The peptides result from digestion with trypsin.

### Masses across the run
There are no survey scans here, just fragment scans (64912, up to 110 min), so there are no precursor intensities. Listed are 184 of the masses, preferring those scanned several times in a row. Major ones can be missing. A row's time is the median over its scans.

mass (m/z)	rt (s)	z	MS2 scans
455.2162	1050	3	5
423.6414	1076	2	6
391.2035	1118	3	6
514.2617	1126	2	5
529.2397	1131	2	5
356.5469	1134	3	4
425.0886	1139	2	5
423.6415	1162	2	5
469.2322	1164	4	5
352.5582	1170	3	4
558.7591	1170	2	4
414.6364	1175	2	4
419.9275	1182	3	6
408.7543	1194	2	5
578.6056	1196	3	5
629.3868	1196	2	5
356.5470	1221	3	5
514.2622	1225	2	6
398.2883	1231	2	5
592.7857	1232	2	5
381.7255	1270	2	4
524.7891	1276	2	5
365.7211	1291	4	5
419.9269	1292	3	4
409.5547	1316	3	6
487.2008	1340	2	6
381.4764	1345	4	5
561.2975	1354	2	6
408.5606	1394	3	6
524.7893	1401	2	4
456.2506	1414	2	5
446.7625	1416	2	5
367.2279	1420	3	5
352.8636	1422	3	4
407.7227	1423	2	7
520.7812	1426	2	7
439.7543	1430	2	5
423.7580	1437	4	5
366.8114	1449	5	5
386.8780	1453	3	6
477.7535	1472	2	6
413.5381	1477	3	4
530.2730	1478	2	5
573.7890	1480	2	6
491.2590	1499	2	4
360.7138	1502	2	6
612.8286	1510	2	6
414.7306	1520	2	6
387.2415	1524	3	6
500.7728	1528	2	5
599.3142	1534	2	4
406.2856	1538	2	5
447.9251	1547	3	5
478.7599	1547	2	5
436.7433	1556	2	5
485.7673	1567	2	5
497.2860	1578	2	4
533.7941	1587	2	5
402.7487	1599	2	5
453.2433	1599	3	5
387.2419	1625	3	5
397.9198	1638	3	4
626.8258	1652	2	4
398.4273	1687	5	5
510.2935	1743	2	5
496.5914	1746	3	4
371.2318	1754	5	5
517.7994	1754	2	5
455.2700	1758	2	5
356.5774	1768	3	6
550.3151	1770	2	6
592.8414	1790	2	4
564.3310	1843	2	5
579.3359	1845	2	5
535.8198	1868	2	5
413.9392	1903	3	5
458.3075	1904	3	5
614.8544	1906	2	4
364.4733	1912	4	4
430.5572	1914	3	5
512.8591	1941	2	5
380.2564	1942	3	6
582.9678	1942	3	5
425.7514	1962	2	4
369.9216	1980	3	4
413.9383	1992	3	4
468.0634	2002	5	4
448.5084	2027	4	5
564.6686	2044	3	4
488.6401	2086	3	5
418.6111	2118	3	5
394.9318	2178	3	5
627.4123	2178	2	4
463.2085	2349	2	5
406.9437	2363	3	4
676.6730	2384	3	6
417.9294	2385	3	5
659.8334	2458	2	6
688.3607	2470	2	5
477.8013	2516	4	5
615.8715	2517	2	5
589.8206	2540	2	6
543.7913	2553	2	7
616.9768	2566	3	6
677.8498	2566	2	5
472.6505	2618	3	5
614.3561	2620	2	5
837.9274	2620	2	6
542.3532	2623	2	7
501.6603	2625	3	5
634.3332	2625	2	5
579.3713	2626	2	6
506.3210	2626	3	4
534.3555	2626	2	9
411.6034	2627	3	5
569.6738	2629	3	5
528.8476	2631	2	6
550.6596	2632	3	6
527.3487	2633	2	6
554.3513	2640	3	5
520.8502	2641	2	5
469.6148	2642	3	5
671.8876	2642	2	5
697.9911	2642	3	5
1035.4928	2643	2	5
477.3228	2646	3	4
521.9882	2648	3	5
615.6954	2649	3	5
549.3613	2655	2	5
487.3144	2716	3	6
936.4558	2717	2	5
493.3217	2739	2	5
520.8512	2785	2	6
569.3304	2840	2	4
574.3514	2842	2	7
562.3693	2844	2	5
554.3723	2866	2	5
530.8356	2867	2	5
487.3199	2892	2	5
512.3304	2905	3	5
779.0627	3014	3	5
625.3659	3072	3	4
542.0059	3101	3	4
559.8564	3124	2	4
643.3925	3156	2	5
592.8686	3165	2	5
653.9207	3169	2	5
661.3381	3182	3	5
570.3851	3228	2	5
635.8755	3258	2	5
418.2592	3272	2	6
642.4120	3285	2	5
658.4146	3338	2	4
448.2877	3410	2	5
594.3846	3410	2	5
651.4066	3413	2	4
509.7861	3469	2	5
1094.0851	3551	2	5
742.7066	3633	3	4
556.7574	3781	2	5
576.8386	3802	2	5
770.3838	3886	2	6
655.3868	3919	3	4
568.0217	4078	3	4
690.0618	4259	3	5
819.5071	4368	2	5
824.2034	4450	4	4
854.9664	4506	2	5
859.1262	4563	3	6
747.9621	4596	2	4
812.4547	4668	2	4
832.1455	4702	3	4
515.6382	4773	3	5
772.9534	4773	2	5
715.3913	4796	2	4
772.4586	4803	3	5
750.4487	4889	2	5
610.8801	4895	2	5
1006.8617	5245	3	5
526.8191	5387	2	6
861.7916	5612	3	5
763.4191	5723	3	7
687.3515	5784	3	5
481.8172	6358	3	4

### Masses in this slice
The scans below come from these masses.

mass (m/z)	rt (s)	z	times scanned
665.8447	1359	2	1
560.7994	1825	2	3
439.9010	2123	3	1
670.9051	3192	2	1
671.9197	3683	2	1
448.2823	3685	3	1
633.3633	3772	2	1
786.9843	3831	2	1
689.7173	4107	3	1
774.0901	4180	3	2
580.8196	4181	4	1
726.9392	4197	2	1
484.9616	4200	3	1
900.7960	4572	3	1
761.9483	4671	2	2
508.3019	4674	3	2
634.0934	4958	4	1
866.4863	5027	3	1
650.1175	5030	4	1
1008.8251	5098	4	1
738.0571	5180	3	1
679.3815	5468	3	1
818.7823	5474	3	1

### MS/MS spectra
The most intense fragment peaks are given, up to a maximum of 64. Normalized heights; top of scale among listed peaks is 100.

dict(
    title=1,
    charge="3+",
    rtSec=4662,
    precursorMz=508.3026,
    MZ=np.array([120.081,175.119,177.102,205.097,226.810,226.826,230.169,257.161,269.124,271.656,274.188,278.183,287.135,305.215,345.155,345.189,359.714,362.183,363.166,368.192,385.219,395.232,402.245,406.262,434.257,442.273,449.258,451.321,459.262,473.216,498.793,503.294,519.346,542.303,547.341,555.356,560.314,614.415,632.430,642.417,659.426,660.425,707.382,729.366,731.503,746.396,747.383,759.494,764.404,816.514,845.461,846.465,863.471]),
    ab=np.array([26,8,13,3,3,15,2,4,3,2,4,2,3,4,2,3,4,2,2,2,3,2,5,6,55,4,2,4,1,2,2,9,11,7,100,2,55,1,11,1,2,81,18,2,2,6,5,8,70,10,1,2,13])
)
ID: [TMTpro]-ELLVGFGTQVR
How sure: secure, 99%
Competing matches: n/a
Matched peaks: immonium F 120.081, y1 175.119, int. GF-CO 177.102, int. GF 205.097, y2-NH3 257.161, int. GTQ-H2O 269.124, y5-H2O^2 271.656, y2 274.188, int. GTQ 287.135, tag ion 305.215, y6-H2O^2 345.189, int. GFGT 363.166, y3-NH3 385.219, y3 402.245, a1 406.262, b1 434.257, y4 503.294, a2 519.346, y5-H2O 542.303, b2 547.341, y5 560.314, a3 632.430, b3-H2O 642.417, b3 660.425, y6 707.382, a4 731.503, y7-H2O 746.396, y7-NH3 747.383, b4 759.494, y7 764.404, b5 816.514, y8-H2O 845.461, y8 863.471

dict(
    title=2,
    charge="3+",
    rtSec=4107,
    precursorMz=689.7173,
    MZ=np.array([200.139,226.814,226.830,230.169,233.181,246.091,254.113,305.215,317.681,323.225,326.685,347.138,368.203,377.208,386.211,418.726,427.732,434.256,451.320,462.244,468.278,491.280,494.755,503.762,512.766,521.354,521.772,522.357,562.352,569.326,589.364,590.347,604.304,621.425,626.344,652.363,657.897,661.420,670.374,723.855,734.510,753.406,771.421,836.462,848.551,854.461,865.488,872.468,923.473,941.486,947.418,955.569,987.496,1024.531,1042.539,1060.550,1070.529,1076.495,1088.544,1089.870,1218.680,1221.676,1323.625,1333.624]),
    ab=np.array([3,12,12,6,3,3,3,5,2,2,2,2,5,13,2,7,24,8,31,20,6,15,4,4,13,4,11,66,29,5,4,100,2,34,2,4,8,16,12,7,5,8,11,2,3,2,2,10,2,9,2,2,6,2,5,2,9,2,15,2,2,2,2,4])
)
ID: [TMTpro]-YTTTTS[Formyl]TMNLVAK[TMTpro]
How sure: favoured, 70%
Competing matches: [TMTpro]-YTTTTST[Formyl]MNLVAK[TMTpro] (outside chance, 20%)
These differ only in where the modification sits.
Matched peaks for the leading candidate: tag ion 305.215, int. TMN 347.138, y1 451.320, b1 468.278, y2 522.357, b2 569.326, y3 621.425, b3-H2O 652.363, b3 670.374, y4 734.510, b4-H2O 753.406, b4 771.421, y5 848.551, b5-H2O 854.461, b5 872.468, b6 987.496, a7 1060.550, b7-H2O 1070.529, b7 1088.544, b9 1333.624

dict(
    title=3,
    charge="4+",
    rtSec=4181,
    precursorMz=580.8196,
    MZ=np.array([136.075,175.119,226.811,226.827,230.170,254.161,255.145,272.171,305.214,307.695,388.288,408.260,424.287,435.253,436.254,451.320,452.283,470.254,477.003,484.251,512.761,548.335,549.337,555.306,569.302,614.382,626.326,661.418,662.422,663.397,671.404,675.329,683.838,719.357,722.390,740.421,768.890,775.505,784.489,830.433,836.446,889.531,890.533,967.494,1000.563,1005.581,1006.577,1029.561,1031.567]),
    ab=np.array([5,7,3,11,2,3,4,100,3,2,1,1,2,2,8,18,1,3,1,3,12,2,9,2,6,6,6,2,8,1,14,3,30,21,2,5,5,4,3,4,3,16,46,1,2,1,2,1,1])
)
ID: [TMTpro]-FYQSHGINDAVLGYK[TMTpro]
How sure: secure, 99%
Competing matches: n/a
Matched peaks: immonium Y 136.075, tag ion 305.214, y2^2 307.695, a1 424.287, y1 451.320, b1 452.283, b5^2 484.251, b6^2 512.761, b7^2 569.302, y2 614.382, b8^2 626.326, y3 671.404, b9-NH3^2 675.329, b9^2 683.838, b10^2 719.357, b11^2 768.890, y4 784.489, b4 830.433, b5 967.494

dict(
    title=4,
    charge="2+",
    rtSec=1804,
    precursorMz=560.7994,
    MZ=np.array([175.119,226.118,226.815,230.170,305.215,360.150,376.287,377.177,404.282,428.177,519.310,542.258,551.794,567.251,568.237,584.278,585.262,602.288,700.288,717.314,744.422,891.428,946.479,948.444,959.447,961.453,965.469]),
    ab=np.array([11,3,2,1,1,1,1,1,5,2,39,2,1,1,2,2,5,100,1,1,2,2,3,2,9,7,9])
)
ID: [TMTpro]-VDPQSDR
How sure: favoured, 65%
Competing matches: something else (outside chance, 35%)
Matched peaks: y1 175.119, int. PQ 226.118, tag ion 305.215, y3-NH3 360.150, a1 376.287, y3 377.177, b1 404.282, int. DPQS 428.177, b2 519.310, prec-H2O^2 551.794, y5-H2O 584.278, y5-NH3 585.262, y5 602.288, y6-NH3 700.288, y6 717.314, b4 744.422, b6 946.479

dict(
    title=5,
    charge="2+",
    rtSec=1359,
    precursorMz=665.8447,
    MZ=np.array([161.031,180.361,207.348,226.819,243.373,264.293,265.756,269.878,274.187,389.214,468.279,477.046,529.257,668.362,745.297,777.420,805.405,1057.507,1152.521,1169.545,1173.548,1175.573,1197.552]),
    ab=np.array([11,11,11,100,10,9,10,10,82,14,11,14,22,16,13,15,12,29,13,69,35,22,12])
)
ID: [TMTpro]-YEAHHDVR
How sure: secure, 98%
Competing matches: n/a
Matched peaks: y2 274.187, y3 389.214, b1 468.279, b6^2 529.257, b3 668.362, a4 777.420, b4 805.405, b6 1057.507

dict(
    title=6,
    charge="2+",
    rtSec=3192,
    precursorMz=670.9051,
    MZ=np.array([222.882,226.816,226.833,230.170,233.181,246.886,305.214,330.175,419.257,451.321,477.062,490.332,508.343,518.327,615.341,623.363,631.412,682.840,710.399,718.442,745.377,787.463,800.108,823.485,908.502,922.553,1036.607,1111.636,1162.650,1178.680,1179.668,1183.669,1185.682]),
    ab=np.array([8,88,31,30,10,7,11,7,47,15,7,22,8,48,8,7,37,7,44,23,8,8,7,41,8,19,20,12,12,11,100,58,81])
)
ID: [TMTpro]-NVLSS[Formyl]GK[TMTpro]
How sure: probable, 90%
Competing matches: n/a
Matched peaks: tag ion 305.214, b1 419.257, y1 451.321, a2 490.332, y2 508.343, b2 518.327, y3 623.363, b3 631.412, y4 710.399, b4 718.442, y5 823.485, y6 922.553

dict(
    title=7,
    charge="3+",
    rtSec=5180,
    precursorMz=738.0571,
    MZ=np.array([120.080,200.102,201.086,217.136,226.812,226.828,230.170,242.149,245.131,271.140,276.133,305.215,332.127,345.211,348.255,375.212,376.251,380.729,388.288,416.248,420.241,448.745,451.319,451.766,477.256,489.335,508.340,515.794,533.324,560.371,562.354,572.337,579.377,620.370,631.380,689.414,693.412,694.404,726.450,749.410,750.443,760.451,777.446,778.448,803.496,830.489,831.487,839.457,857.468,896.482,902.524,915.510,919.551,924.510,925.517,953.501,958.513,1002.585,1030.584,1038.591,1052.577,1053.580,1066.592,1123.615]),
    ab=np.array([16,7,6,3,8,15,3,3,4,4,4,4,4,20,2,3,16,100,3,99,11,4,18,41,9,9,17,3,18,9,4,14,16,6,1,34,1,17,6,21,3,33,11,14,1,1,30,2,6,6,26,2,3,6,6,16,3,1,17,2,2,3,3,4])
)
ID: [TMTpro]-APFEFGLGMTYN[Deamidated]AGK[TMTpro]
How sure: secure, 99%
Competing matches: n/a
Matched peaks: immonium F 120.080, tag ion 305.215, a1 348.255, b1 376.251, y1 451.319, y2 508.340, y3-NH3 562.354, y3 579.377, b3 620.370, y4 694.404, b4 749.410, y5 857.468, b5 896.482, b6 953.501, y6 958.513, a7 1038.591, b7 1066.592, b8 1123.615

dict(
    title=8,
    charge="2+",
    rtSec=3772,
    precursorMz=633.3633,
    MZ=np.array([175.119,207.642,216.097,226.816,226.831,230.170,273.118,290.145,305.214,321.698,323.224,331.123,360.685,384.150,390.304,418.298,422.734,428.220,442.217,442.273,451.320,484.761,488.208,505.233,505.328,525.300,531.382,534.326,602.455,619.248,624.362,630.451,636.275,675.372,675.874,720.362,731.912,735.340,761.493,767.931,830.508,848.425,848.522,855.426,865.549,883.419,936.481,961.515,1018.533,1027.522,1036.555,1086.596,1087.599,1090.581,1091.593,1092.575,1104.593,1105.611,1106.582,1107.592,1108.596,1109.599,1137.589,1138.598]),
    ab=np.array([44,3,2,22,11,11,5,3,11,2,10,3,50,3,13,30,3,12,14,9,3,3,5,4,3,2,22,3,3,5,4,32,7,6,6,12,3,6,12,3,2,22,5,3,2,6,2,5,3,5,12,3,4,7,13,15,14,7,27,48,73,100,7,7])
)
ID: [TMTpro]-ILVMSQDR
How sure: secure, 99%
Competing matches: n/a
Matched peaks: y1 175.119, y2-NH3 273.118, y2 290.145, tag ion 305.214, int. SQD 331.123, a1 390.304, b1 418.298, y4-NH3 488.208, y4 505.233, b2 531.382, a3 602.455, y5-NH3 619.248, prec-H2O^2 624.362, b3 630.451, y5 636.275, y6 735.340, b4 761.493, b5-H2O 830.508, y7 848.425, b5 848.522, b7 1091.593

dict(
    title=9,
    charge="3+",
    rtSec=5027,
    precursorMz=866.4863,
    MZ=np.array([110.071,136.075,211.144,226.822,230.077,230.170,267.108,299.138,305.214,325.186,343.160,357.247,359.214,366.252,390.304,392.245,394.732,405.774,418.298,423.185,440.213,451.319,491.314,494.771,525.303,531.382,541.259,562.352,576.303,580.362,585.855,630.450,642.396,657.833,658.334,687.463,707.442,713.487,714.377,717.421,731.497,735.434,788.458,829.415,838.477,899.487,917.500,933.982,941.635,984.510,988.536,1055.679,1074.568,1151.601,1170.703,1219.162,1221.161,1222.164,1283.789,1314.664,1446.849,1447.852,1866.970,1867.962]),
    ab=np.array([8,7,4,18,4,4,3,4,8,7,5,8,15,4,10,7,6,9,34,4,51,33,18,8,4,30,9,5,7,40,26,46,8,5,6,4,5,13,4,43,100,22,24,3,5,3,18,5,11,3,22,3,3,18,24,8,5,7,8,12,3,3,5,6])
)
ID: [TMTpro]-IIVTPINDIYYAEAHEK[TMTpro]
How sure: secure, 99%
Competing matches: n/a
Matched peaks: immonium H 110.071, immonium Y 136.075, int. PI 211.144, int. ND 230.077, int. HE 267.108, tag ion 305.214, int. PIN 325.186, int. IND 343.160, y3^2 359.214, a1 390.304, y4^2 394.732, b1 418.298, int. PIND 440.213, y1 451.319, y6^2 494.771, b2 531.382, y2-H2O 562.352, y7^2 576.303, y2 580.362, b3 630.450, y8^2 657.833, y8^2+i 658.334, b4-H2O 713.487, y9^2 714.377, y3 717.421, b4 731.497, y4 788.458, y5-H2O 899.487, y5 917.500, y13^2 933.982, b6 941.635, y14^2 984.510, y6 988.536, b7 1055.679, y7 1151.601, b8 1170.703, b9 1283.789, y8 1314.664, b10 1446.849, b10+i 1447.852, y13 1866.970, y13+i 1867.962

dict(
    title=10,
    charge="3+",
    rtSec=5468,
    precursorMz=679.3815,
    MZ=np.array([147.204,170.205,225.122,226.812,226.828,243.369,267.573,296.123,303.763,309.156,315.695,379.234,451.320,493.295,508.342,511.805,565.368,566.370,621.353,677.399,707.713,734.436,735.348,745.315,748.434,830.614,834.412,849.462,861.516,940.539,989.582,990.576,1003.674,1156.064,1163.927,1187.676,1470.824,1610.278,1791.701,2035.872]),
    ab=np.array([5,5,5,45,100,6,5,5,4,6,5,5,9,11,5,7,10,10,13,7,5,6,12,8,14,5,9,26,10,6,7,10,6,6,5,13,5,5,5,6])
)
ID: [TMTpro]-STQLDPTQLAIEFLR
How sure: secure, 99%
Competing matches: n/a
Matched peaks: b2 493.295, b3 621.353, y5 677.399, b4 734.436, y6 748.434, b5 849.462, y7 861.516, y8 989.582, y10 1187.676

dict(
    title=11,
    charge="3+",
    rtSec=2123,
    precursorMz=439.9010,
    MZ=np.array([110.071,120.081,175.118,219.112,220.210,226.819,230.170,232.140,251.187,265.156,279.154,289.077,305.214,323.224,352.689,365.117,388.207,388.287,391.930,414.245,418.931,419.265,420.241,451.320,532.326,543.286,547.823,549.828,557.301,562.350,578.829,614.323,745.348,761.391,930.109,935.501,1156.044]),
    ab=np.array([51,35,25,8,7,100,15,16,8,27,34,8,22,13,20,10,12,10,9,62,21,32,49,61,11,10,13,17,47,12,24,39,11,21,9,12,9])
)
ID: [TMTpro]-N[Deamidated]HFAEPAAR
How sure: secure, 99%
Competing matches: n/a
Matched peaks: immonium H 110.071, immonium F 120.081, y1 175.118, int. FA 219.112, b2^2 279.154, tag ion 305.214, b3^2 352.689, b4^2 388.207, y4 414.245, b1 420.241, y5 543.286, b2 557.301, y6 614.323, y7 761.391

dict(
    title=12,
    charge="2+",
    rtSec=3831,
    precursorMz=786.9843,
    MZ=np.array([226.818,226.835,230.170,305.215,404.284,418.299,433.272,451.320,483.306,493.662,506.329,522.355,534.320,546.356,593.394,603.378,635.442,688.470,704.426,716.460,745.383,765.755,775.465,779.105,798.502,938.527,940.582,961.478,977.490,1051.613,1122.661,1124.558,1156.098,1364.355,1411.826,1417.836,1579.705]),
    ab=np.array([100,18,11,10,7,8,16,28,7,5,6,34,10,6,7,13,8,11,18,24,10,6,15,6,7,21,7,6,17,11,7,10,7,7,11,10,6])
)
ID: [TMTpro]-QTVAAYIAK[TMTpro]
How sure: secure, 99%
Competing matches: n/a
Matched peaks: tag ion 305.215, b1 433.272, y1 451.320, a2 506.329, y2 522.355, b2 534.320, y3 635.442, b4 704.426, b5 775.465, y4 798.502, b6 938.527, y6 940.582, b7 1051.613

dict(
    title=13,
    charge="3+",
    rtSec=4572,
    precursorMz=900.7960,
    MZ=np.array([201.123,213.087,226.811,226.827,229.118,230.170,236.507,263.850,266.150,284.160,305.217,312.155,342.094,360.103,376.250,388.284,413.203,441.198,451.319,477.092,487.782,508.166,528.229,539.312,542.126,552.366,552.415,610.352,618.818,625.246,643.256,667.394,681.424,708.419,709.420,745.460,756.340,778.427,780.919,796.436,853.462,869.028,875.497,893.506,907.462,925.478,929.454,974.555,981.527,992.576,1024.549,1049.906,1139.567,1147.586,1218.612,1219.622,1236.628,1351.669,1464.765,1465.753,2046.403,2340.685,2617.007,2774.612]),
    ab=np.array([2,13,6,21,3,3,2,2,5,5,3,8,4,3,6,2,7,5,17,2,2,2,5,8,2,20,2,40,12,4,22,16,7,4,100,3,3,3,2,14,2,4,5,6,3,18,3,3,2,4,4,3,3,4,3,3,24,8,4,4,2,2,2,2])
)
ID: [TMTpro]-AYAVPSVEDDLPDVEEDTK[TMTpro]
How sure: secure, 99%
Competing matches: n/a
Matched peaks: int. VE-CO 201.123, int. PD 213.087, int. VE 229.118, int. VPS-H2O 266.150, int. VPS 284.160, tag ion 305.217, int. PDV 312.155, int. EDD-H2O 342.094, int. EDD 360.103, b1 376.250, int. PSVE 413.203, int. DDLP 441.198, y1 451.319, int. PSVED 528.229, b2 539.312, y2 552.366, b3 610.352, y8^2 618.818, int. PSVEDD 643.256, y3 667.394, a4 681.424, b4 709.420, y4-H2O 778.427, y4 796.436, b6-H2O 875.497, b6 893.506, y5-H2O 907.462, y5 925.478, b7-H2O 974.555, b7 992.576, y6 1024.549, y7 1139.567, b9 1236.628, b10 1351.669, b11 1464.765

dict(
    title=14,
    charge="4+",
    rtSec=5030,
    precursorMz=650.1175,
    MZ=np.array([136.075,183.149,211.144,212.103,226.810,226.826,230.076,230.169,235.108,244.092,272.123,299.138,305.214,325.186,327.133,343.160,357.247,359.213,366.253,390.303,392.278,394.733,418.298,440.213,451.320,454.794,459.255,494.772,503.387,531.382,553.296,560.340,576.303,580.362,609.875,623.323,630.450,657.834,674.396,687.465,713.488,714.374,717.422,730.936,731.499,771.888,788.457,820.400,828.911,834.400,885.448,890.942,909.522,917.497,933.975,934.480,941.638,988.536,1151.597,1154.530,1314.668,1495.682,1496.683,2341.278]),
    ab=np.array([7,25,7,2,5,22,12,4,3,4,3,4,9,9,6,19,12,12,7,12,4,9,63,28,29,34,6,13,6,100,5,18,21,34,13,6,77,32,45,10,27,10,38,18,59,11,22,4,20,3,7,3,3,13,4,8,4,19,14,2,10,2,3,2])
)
The same neutral mass as scan 9, at another charge and at about the same time. The peaks in common include that scan's y6, y6^2, y7, y7^2, y8, y8^2, y9^2 and y13^2.
ID: [TMTpro]-IIVTPINDIYYAEAHEK[TMTpro]
How sure: secure, 99%
Competing matches: n/a
Matched peaks: immonium Y 136.075, int. PI-CO 183.149, int. PI 211.144, int. ND 230.076, int. YA 235.108, int. AEA 272.123, int. YY-CO 299.138, tag ion 305.214, int. PIN 325.186, int. YY 327.133, int. IND 343.160, y3^2 359.213, a1 390.303, y4^2 394.733, b1 418.298, int. PIND 440.213, y1 451.320, y5^2 459.255, y6^2 494.772, a2 503.387, b2 531.382, int. PINDI 553.296, y7^2 576.303, y2 580.362, b3 630.450, y8^2 657.834, b4-H2O 713.488, y9^2 714.374, y3 717.422, b4 731.499, y10^2 771.888, y4 788.457, y11-NH3^2 820.400, y11^2 828.911, y12^2 885.448, y5 917.497, y13^2 933.975, y13^2+i 934.480, b6 941.638, y6 988.536, y7 1151.597, y8 1314.668

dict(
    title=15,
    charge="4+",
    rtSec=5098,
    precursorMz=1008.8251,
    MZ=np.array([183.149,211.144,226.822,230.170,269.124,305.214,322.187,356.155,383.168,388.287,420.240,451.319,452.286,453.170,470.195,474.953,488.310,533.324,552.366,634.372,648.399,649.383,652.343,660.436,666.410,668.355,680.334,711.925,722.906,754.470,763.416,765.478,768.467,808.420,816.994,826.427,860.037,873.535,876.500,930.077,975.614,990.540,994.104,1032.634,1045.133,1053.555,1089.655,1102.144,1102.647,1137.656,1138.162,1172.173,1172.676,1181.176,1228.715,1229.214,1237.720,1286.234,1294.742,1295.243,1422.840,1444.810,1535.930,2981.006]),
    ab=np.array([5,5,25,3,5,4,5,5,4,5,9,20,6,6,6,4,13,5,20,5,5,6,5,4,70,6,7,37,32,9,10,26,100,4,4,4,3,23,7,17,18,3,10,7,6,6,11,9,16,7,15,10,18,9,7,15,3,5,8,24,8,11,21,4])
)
ID: [TMTpro]-DITEINK[TMTpro]IPLLQTDASINPGNSGGPLVNTK[TMTpro]
How sure: favoured, 65%
Competing matches: [TMTpro]-DITEINK[TMTpro]IPLIQTDASINPGNSGGPLVNTK[TMTpro] (outside chance, 35%)
Mass alone cannot separate the I and L versions.
Matched peaks for the leading candidate: int. IP-CO 183.149, int. IP 211.144, int. NPG 269.124, tag ion 305.214, int. PGNS 356.155, int. NPGN 383.168, b1 420.240, y1 451.319, int. PLLQ 452.286, int. PGNSGG 470.195, y6^2 488.310, b2 533.324, y2 552.366, b3 634.372, y3-H2O 648.399, y3-NH3 649.383, int. INK[TMTpro] 660.436, y3 666.410, int. PLLQTD 668.355, b7^2 711.925, y12^2 722.906, b4 763.416, y4 765.478, b8^2 768.467, b9^2 816.994, b10^2 873.535, b5 876.500, b11^2 930.077, y6 975.614, b6 990.540, b12^2 994.104, y7 1032.634, y8 1089.655, b14^2 1102.144, b14^2+i 1102.647, b15^2 1137.656, b15^2+i 1138.162, b16-H2O^2 1172.173, b16-H2O^2+i 1172.676, b16^2 1181.176, b17-H2O^2 1228.715, b17-NH3^2 1229.214, b17^2 1237.720, b18-NH3^2 1286.234, b18^2 1294.742, b7 1422.840, y12 1444.810, b8 1535.930

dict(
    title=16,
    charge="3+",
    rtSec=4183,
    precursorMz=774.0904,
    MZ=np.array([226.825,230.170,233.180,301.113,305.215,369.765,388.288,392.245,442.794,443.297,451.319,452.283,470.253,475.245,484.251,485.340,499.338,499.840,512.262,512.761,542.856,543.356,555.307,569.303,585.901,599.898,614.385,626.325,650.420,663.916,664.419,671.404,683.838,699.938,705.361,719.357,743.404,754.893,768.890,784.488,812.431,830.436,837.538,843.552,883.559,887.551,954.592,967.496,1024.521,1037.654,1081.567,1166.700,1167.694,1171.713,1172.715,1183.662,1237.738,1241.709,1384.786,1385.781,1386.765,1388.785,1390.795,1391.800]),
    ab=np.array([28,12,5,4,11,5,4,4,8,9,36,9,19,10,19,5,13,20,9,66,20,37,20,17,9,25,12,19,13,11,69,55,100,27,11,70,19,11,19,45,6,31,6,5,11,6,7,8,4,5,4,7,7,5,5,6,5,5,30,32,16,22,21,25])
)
Same neutral mass as scan 3, at another charge and at about the same time. Shared peaks include that scan's b8^2, b9^2, b10^2, b11^2, y1, y2, y3 and y4.
ID: [TMTpro]-FYQSHGINDAVLGYK[TMTpro]
How sure: secure, 99%
Competing matches: n/a
Matched peaks: int. NDA 301.113, tag ion 305.215, y1 451.319, b1 452.283, b5-H2O^2 475.245, b5^2 484.251, b6^2 512.761, b7^2 569.303, y2 614.385, b8^2 626.325, y3 671.404, b9^2 683.838, b10^2 719.357, b3 743.404, b11^2 768.890, y4 784.488, b4-H2O 812.431, b4 830.436, y5 883.559, y6 954.592, b5 967.496, b6 1024.521, y8 1183.662

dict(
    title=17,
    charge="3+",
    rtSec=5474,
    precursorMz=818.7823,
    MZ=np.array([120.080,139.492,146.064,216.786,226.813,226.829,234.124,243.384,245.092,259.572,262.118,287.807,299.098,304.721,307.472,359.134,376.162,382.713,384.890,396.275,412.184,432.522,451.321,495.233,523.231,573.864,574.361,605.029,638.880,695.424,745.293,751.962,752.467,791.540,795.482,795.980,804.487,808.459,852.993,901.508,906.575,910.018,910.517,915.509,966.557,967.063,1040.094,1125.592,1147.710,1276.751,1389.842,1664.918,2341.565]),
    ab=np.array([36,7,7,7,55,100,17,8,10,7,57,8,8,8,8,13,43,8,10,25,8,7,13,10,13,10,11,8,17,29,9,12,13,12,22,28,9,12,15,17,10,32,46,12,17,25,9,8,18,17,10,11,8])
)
ID: FNNFINDSLLEGAIDALK[TMTpro]R
How sure: secure, 99%
Competing matches: n/a
Matched peaks: immonium F 120.080, a2 234.124, b2-NH3 245.092, b2 262.118, b3-NH3 359.134, b3 376.162, y4^2 396.275, a4 495.233, b4 523.231, y8^2 574.361, y9^2 638.880, y10^2 695.424, y11^2 751.962, y11^2+i 752.467, y4 791.540, y12^2 795.482, y12^2+i 795.980, y13^2 852.993, y14-NH3^2 901.508, y5 906.575, y14^2 910.018, y14^2+i 910.517, y15^2 966.557, y15^2+i 967.063, y16^2 1040.094, y8 1147.710, y9 1276.751, y10 1389.842

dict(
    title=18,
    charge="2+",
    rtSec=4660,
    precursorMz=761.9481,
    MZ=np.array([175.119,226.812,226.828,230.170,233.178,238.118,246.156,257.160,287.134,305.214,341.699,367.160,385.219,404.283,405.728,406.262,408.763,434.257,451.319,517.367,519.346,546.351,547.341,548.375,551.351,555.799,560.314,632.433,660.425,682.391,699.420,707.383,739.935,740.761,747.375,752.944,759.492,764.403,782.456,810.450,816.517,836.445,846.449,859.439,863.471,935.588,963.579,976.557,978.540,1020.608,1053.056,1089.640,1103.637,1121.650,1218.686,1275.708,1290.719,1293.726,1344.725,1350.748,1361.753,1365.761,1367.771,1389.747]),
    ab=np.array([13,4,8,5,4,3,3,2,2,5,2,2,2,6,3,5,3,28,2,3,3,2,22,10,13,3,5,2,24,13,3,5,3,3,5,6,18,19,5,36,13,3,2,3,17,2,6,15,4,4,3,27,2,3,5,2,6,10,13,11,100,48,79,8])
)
Same neutral mass as scan 1, at another charge and at about the same time. Shared peaks include scan 1's b3, b4, b5, y1, y5, y6, y7 and y8.
ID: [TMTpro]-ELLVGFGTQVR
How sure: secure, 99%
Competing matches: n/a
Matched peaks: y1 175.119, y2-NH3 257.160, int. GTQ 287.134, tag ion 305.214, y3-NH3 385.219, a1 406.262, b1 434.257, a2 519.346, b2 547.341, y5 560.314, a3 632.433, b3 660.425, y6 707.383, y7-NH3 747.375, prec-H2O^2 752.944, b4 759.492, y7 764.403, b5 816.517, y8-NH3 846.449, y8 863.471, a6 935.588, b6 963.579, y9 976.557, b7 1020.608, y10 1089.640, b8-H2O 1103.637, b8 1121.650

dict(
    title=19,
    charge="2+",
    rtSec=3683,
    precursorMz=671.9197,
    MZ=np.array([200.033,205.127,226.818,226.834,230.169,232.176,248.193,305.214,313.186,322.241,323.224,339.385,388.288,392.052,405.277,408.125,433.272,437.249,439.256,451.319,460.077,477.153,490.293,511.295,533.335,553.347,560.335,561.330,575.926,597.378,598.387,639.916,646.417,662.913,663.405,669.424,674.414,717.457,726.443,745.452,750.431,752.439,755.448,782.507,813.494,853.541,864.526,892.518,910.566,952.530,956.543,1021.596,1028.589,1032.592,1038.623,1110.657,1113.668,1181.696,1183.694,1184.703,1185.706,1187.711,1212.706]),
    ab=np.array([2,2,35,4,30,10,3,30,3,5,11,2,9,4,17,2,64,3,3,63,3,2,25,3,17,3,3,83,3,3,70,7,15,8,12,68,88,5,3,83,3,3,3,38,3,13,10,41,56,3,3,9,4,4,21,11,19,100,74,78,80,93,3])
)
ID: [TMTpro]-QGALAFK[TMTpro]
How sure: secure, 99%
Competing matches: n/a
Matched peaks: tag ion 305.214, int. GALA 313.186, a1 405.277, b1 433.272, y1 451.319, b2 490.293, a3 533.335, b3 561.330, y2 598.387, a4 646.417, prec-H2O^2 662.913, prec-NH3^2 663.405, y3 669.424, b4 674.414, a5 717.457, b5 745.452, y4 782.507, y5 853.541, a6 864.526, b6 892.518, y6 910.566

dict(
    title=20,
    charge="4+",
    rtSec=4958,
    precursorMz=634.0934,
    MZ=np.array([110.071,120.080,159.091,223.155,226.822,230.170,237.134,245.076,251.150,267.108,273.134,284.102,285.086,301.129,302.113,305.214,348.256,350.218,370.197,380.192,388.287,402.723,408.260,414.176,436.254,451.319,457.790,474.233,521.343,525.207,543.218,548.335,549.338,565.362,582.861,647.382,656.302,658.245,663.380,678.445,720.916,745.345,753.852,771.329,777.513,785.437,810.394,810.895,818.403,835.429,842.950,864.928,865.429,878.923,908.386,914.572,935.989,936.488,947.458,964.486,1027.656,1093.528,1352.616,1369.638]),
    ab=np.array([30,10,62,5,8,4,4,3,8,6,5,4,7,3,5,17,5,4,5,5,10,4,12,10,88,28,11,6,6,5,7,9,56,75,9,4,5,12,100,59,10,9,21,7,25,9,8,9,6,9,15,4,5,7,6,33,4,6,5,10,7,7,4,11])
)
ID: [TMTpro]-MINWDEFEHIHVINK[TMTpro]
How sure: secure, 99%
Competing matches: n/a
Matched peaks: immonium H 110.071, immonium F 120.080, immonium W 159.091, int. HI-CO 223.155, int. HV 237.134, int. DE 245.076, int. HI 251.150, int. EH 267.108, int. NW-CO 273.134, int. NW 301.129, int. WD 302.113, tag ion 305.214, int. IHV 350.218, int. EHI 380.192, a1 408.260, int. FEH 414.176, b1 436.254, y1 451.319, y5^2 457.790, a2 521.343, int. EFEH 543.218, y2-NH3 548.335, b2 549.338, y2 565.362, y7^2 582.861, y8^2 647.382, b3 663.380, y3 678.445, y9^2 720.916, b9-NH3^2 745.345, b9^2 753.852, y4 777.513, y10^2 785.437, b10^2 810.394, b10^2+i 810.895, y11^2 842.950, b11^2 878.923, y5 914.572, y12^2 935.989, a5 936.488, b5-NH3 947.458, b5 964.486, y6 1027.656, b6 1093.528, b8-NH3 1352.616, b8 1369.638

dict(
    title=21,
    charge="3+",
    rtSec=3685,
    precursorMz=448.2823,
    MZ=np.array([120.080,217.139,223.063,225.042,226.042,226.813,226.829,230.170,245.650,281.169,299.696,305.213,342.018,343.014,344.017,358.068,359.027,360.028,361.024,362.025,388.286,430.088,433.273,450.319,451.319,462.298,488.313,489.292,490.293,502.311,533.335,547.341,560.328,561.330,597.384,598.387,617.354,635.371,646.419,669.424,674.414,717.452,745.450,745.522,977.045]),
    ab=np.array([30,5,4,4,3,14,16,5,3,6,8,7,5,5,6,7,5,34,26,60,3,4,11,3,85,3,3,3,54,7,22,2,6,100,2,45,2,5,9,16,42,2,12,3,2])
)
Same neutral mass as scan 19, in a different charge state and at about the same time. Shared peaks include scan 19's b1, b2, b3, b4, b5, y1, y2 and y3.
ID: [TMTpro]-QGALAFK[TMTpro]
How sure: secure, 99%
Competing matches: n/a
Matched peaks: immonium F 120.080, y2^2 299.696, tag ion 305.213, b1 433.273, y1 451.319, a2 462.298, b2 490.293, a3 533.335, b3 561.330, y2 598.387, a4 646.419, y3 669.424, b4 674.414, a5 717.452, b5 745.450

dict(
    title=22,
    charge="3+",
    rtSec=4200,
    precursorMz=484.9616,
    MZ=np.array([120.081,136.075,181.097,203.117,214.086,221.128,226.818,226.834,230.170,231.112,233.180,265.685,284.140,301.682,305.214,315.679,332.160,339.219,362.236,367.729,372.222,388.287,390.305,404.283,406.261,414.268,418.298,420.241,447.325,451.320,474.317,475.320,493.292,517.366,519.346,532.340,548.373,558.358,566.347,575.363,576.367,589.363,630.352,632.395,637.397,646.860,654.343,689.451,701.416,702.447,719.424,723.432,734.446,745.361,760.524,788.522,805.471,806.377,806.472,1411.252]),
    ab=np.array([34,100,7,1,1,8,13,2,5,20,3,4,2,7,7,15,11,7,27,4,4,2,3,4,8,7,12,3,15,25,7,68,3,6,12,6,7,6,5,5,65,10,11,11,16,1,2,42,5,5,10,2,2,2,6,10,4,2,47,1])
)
ID: [TMTpro]-IVDSPWK[TMTpro]
How sure: probable, 90%
Competing matches: n/a
Matched peaks: tag ion 305.214, y3^2 367.729, a1 390.305, b1 418.298, y1 451.320, b2 517.366, b3 632.395, y2 637.397, b4-H2O 701.416, b4 719.424, y3 734.446

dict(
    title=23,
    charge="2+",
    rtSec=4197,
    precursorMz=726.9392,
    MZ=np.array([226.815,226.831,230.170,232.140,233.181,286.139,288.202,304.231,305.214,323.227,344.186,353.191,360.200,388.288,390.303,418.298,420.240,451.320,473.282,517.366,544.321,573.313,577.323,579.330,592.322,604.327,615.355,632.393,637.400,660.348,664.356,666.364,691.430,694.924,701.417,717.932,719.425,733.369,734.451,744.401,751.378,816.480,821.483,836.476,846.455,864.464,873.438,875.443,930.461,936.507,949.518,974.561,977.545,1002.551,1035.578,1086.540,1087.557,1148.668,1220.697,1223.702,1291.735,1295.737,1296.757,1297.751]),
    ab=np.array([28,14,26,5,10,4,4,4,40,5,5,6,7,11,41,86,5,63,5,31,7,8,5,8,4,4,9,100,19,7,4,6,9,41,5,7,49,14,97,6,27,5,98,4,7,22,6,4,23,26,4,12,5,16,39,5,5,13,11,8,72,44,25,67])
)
Same neutral mass as scan 22, at another charge and at about the same time. The peaks in common include that scan's b1, b2, b3, b4, y1, y2 and y3.
ID: [TMTpro]-IVDSPWK[TMTpro]
How sure: secure, 99%
Competing matches: n/a
Matched peaks: tag ion 305.214, a1 390.303, b1 418.298, y1 451.320, b2 517.366, b3 632.393, y2 637.400, a4 691.430, b4-H2O 701.417, prec-H2O^2 717.932, b4 719.425, y3 734.451, b5 816.480, y4 821.483, y5 936.507, a6 974.561, b6 1002.551, y6 1035.578

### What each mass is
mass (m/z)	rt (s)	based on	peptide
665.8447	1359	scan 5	[TMTpro]-YEAHHDVR
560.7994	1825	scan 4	[TMTpro]-VDPQSDR (uncertain)
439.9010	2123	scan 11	[TMTpro]-N[Deamidated]HFAEPAAR
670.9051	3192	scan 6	[TMTpro]-NVLSS[Formyl]GK[TMTpro]
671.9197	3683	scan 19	[TMTpro]-QGALAFK[TMTpro]
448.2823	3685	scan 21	[TMTpro]-QGALAFK[TMTpro]
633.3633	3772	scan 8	[TMTpro]-ILVMSQDR
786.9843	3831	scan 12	[TMTpro]-QTVAAYIAK[TMTpro]
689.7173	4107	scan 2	[TMTpro]-YTTTTS[Formyl]TMNLVAK[TMTpro] (site uncertain)
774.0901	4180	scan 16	[TMTpro]-FYQSHGINDAVLGYK[TMTpro]
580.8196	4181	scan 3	[TMTpro]-FYQSHGINDAVLGYK[TMTpro]
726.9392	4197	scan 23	[TMTpro]-IVDSPWK[TMTpro]
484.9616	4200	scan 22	[TMTpro]-IVDSPWK[TMTpro]
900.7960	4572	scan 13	[TMTpro]-AYAVPSVEDDLPDVEEDTK[TMTpro]
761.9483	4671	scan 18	[TMTpro]-ELLVGFGTQVR
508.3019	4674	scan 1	[TMTpro]-ELLVGFGTQVR
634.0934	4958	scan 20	[TMTpro]-MINWDEFEHIHVINK[TMTpro]
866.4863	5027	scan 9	[TMTpro]-IIVTPINDIYYAEAHEK[TMTpro]
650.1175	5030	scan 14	[TMTpro]-IIVTPINDIYYAEAHEK[TMTpro]
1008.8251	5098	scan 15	[TMTpro]-DITEINK[TMTpro]IPLLQTDASINPGNSGGPLVNTK[TMTpro] (I or L uncertain)
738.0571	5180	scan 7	[TMTpro]-APFEFGLGMTYN[Deamidated]AGK[TMTpro]
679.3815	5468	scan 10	[TMTpro]-STQLDPTQLAIEFLR
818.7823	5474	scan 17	FNNFINDSLLEGAIDALK[TMTpro]R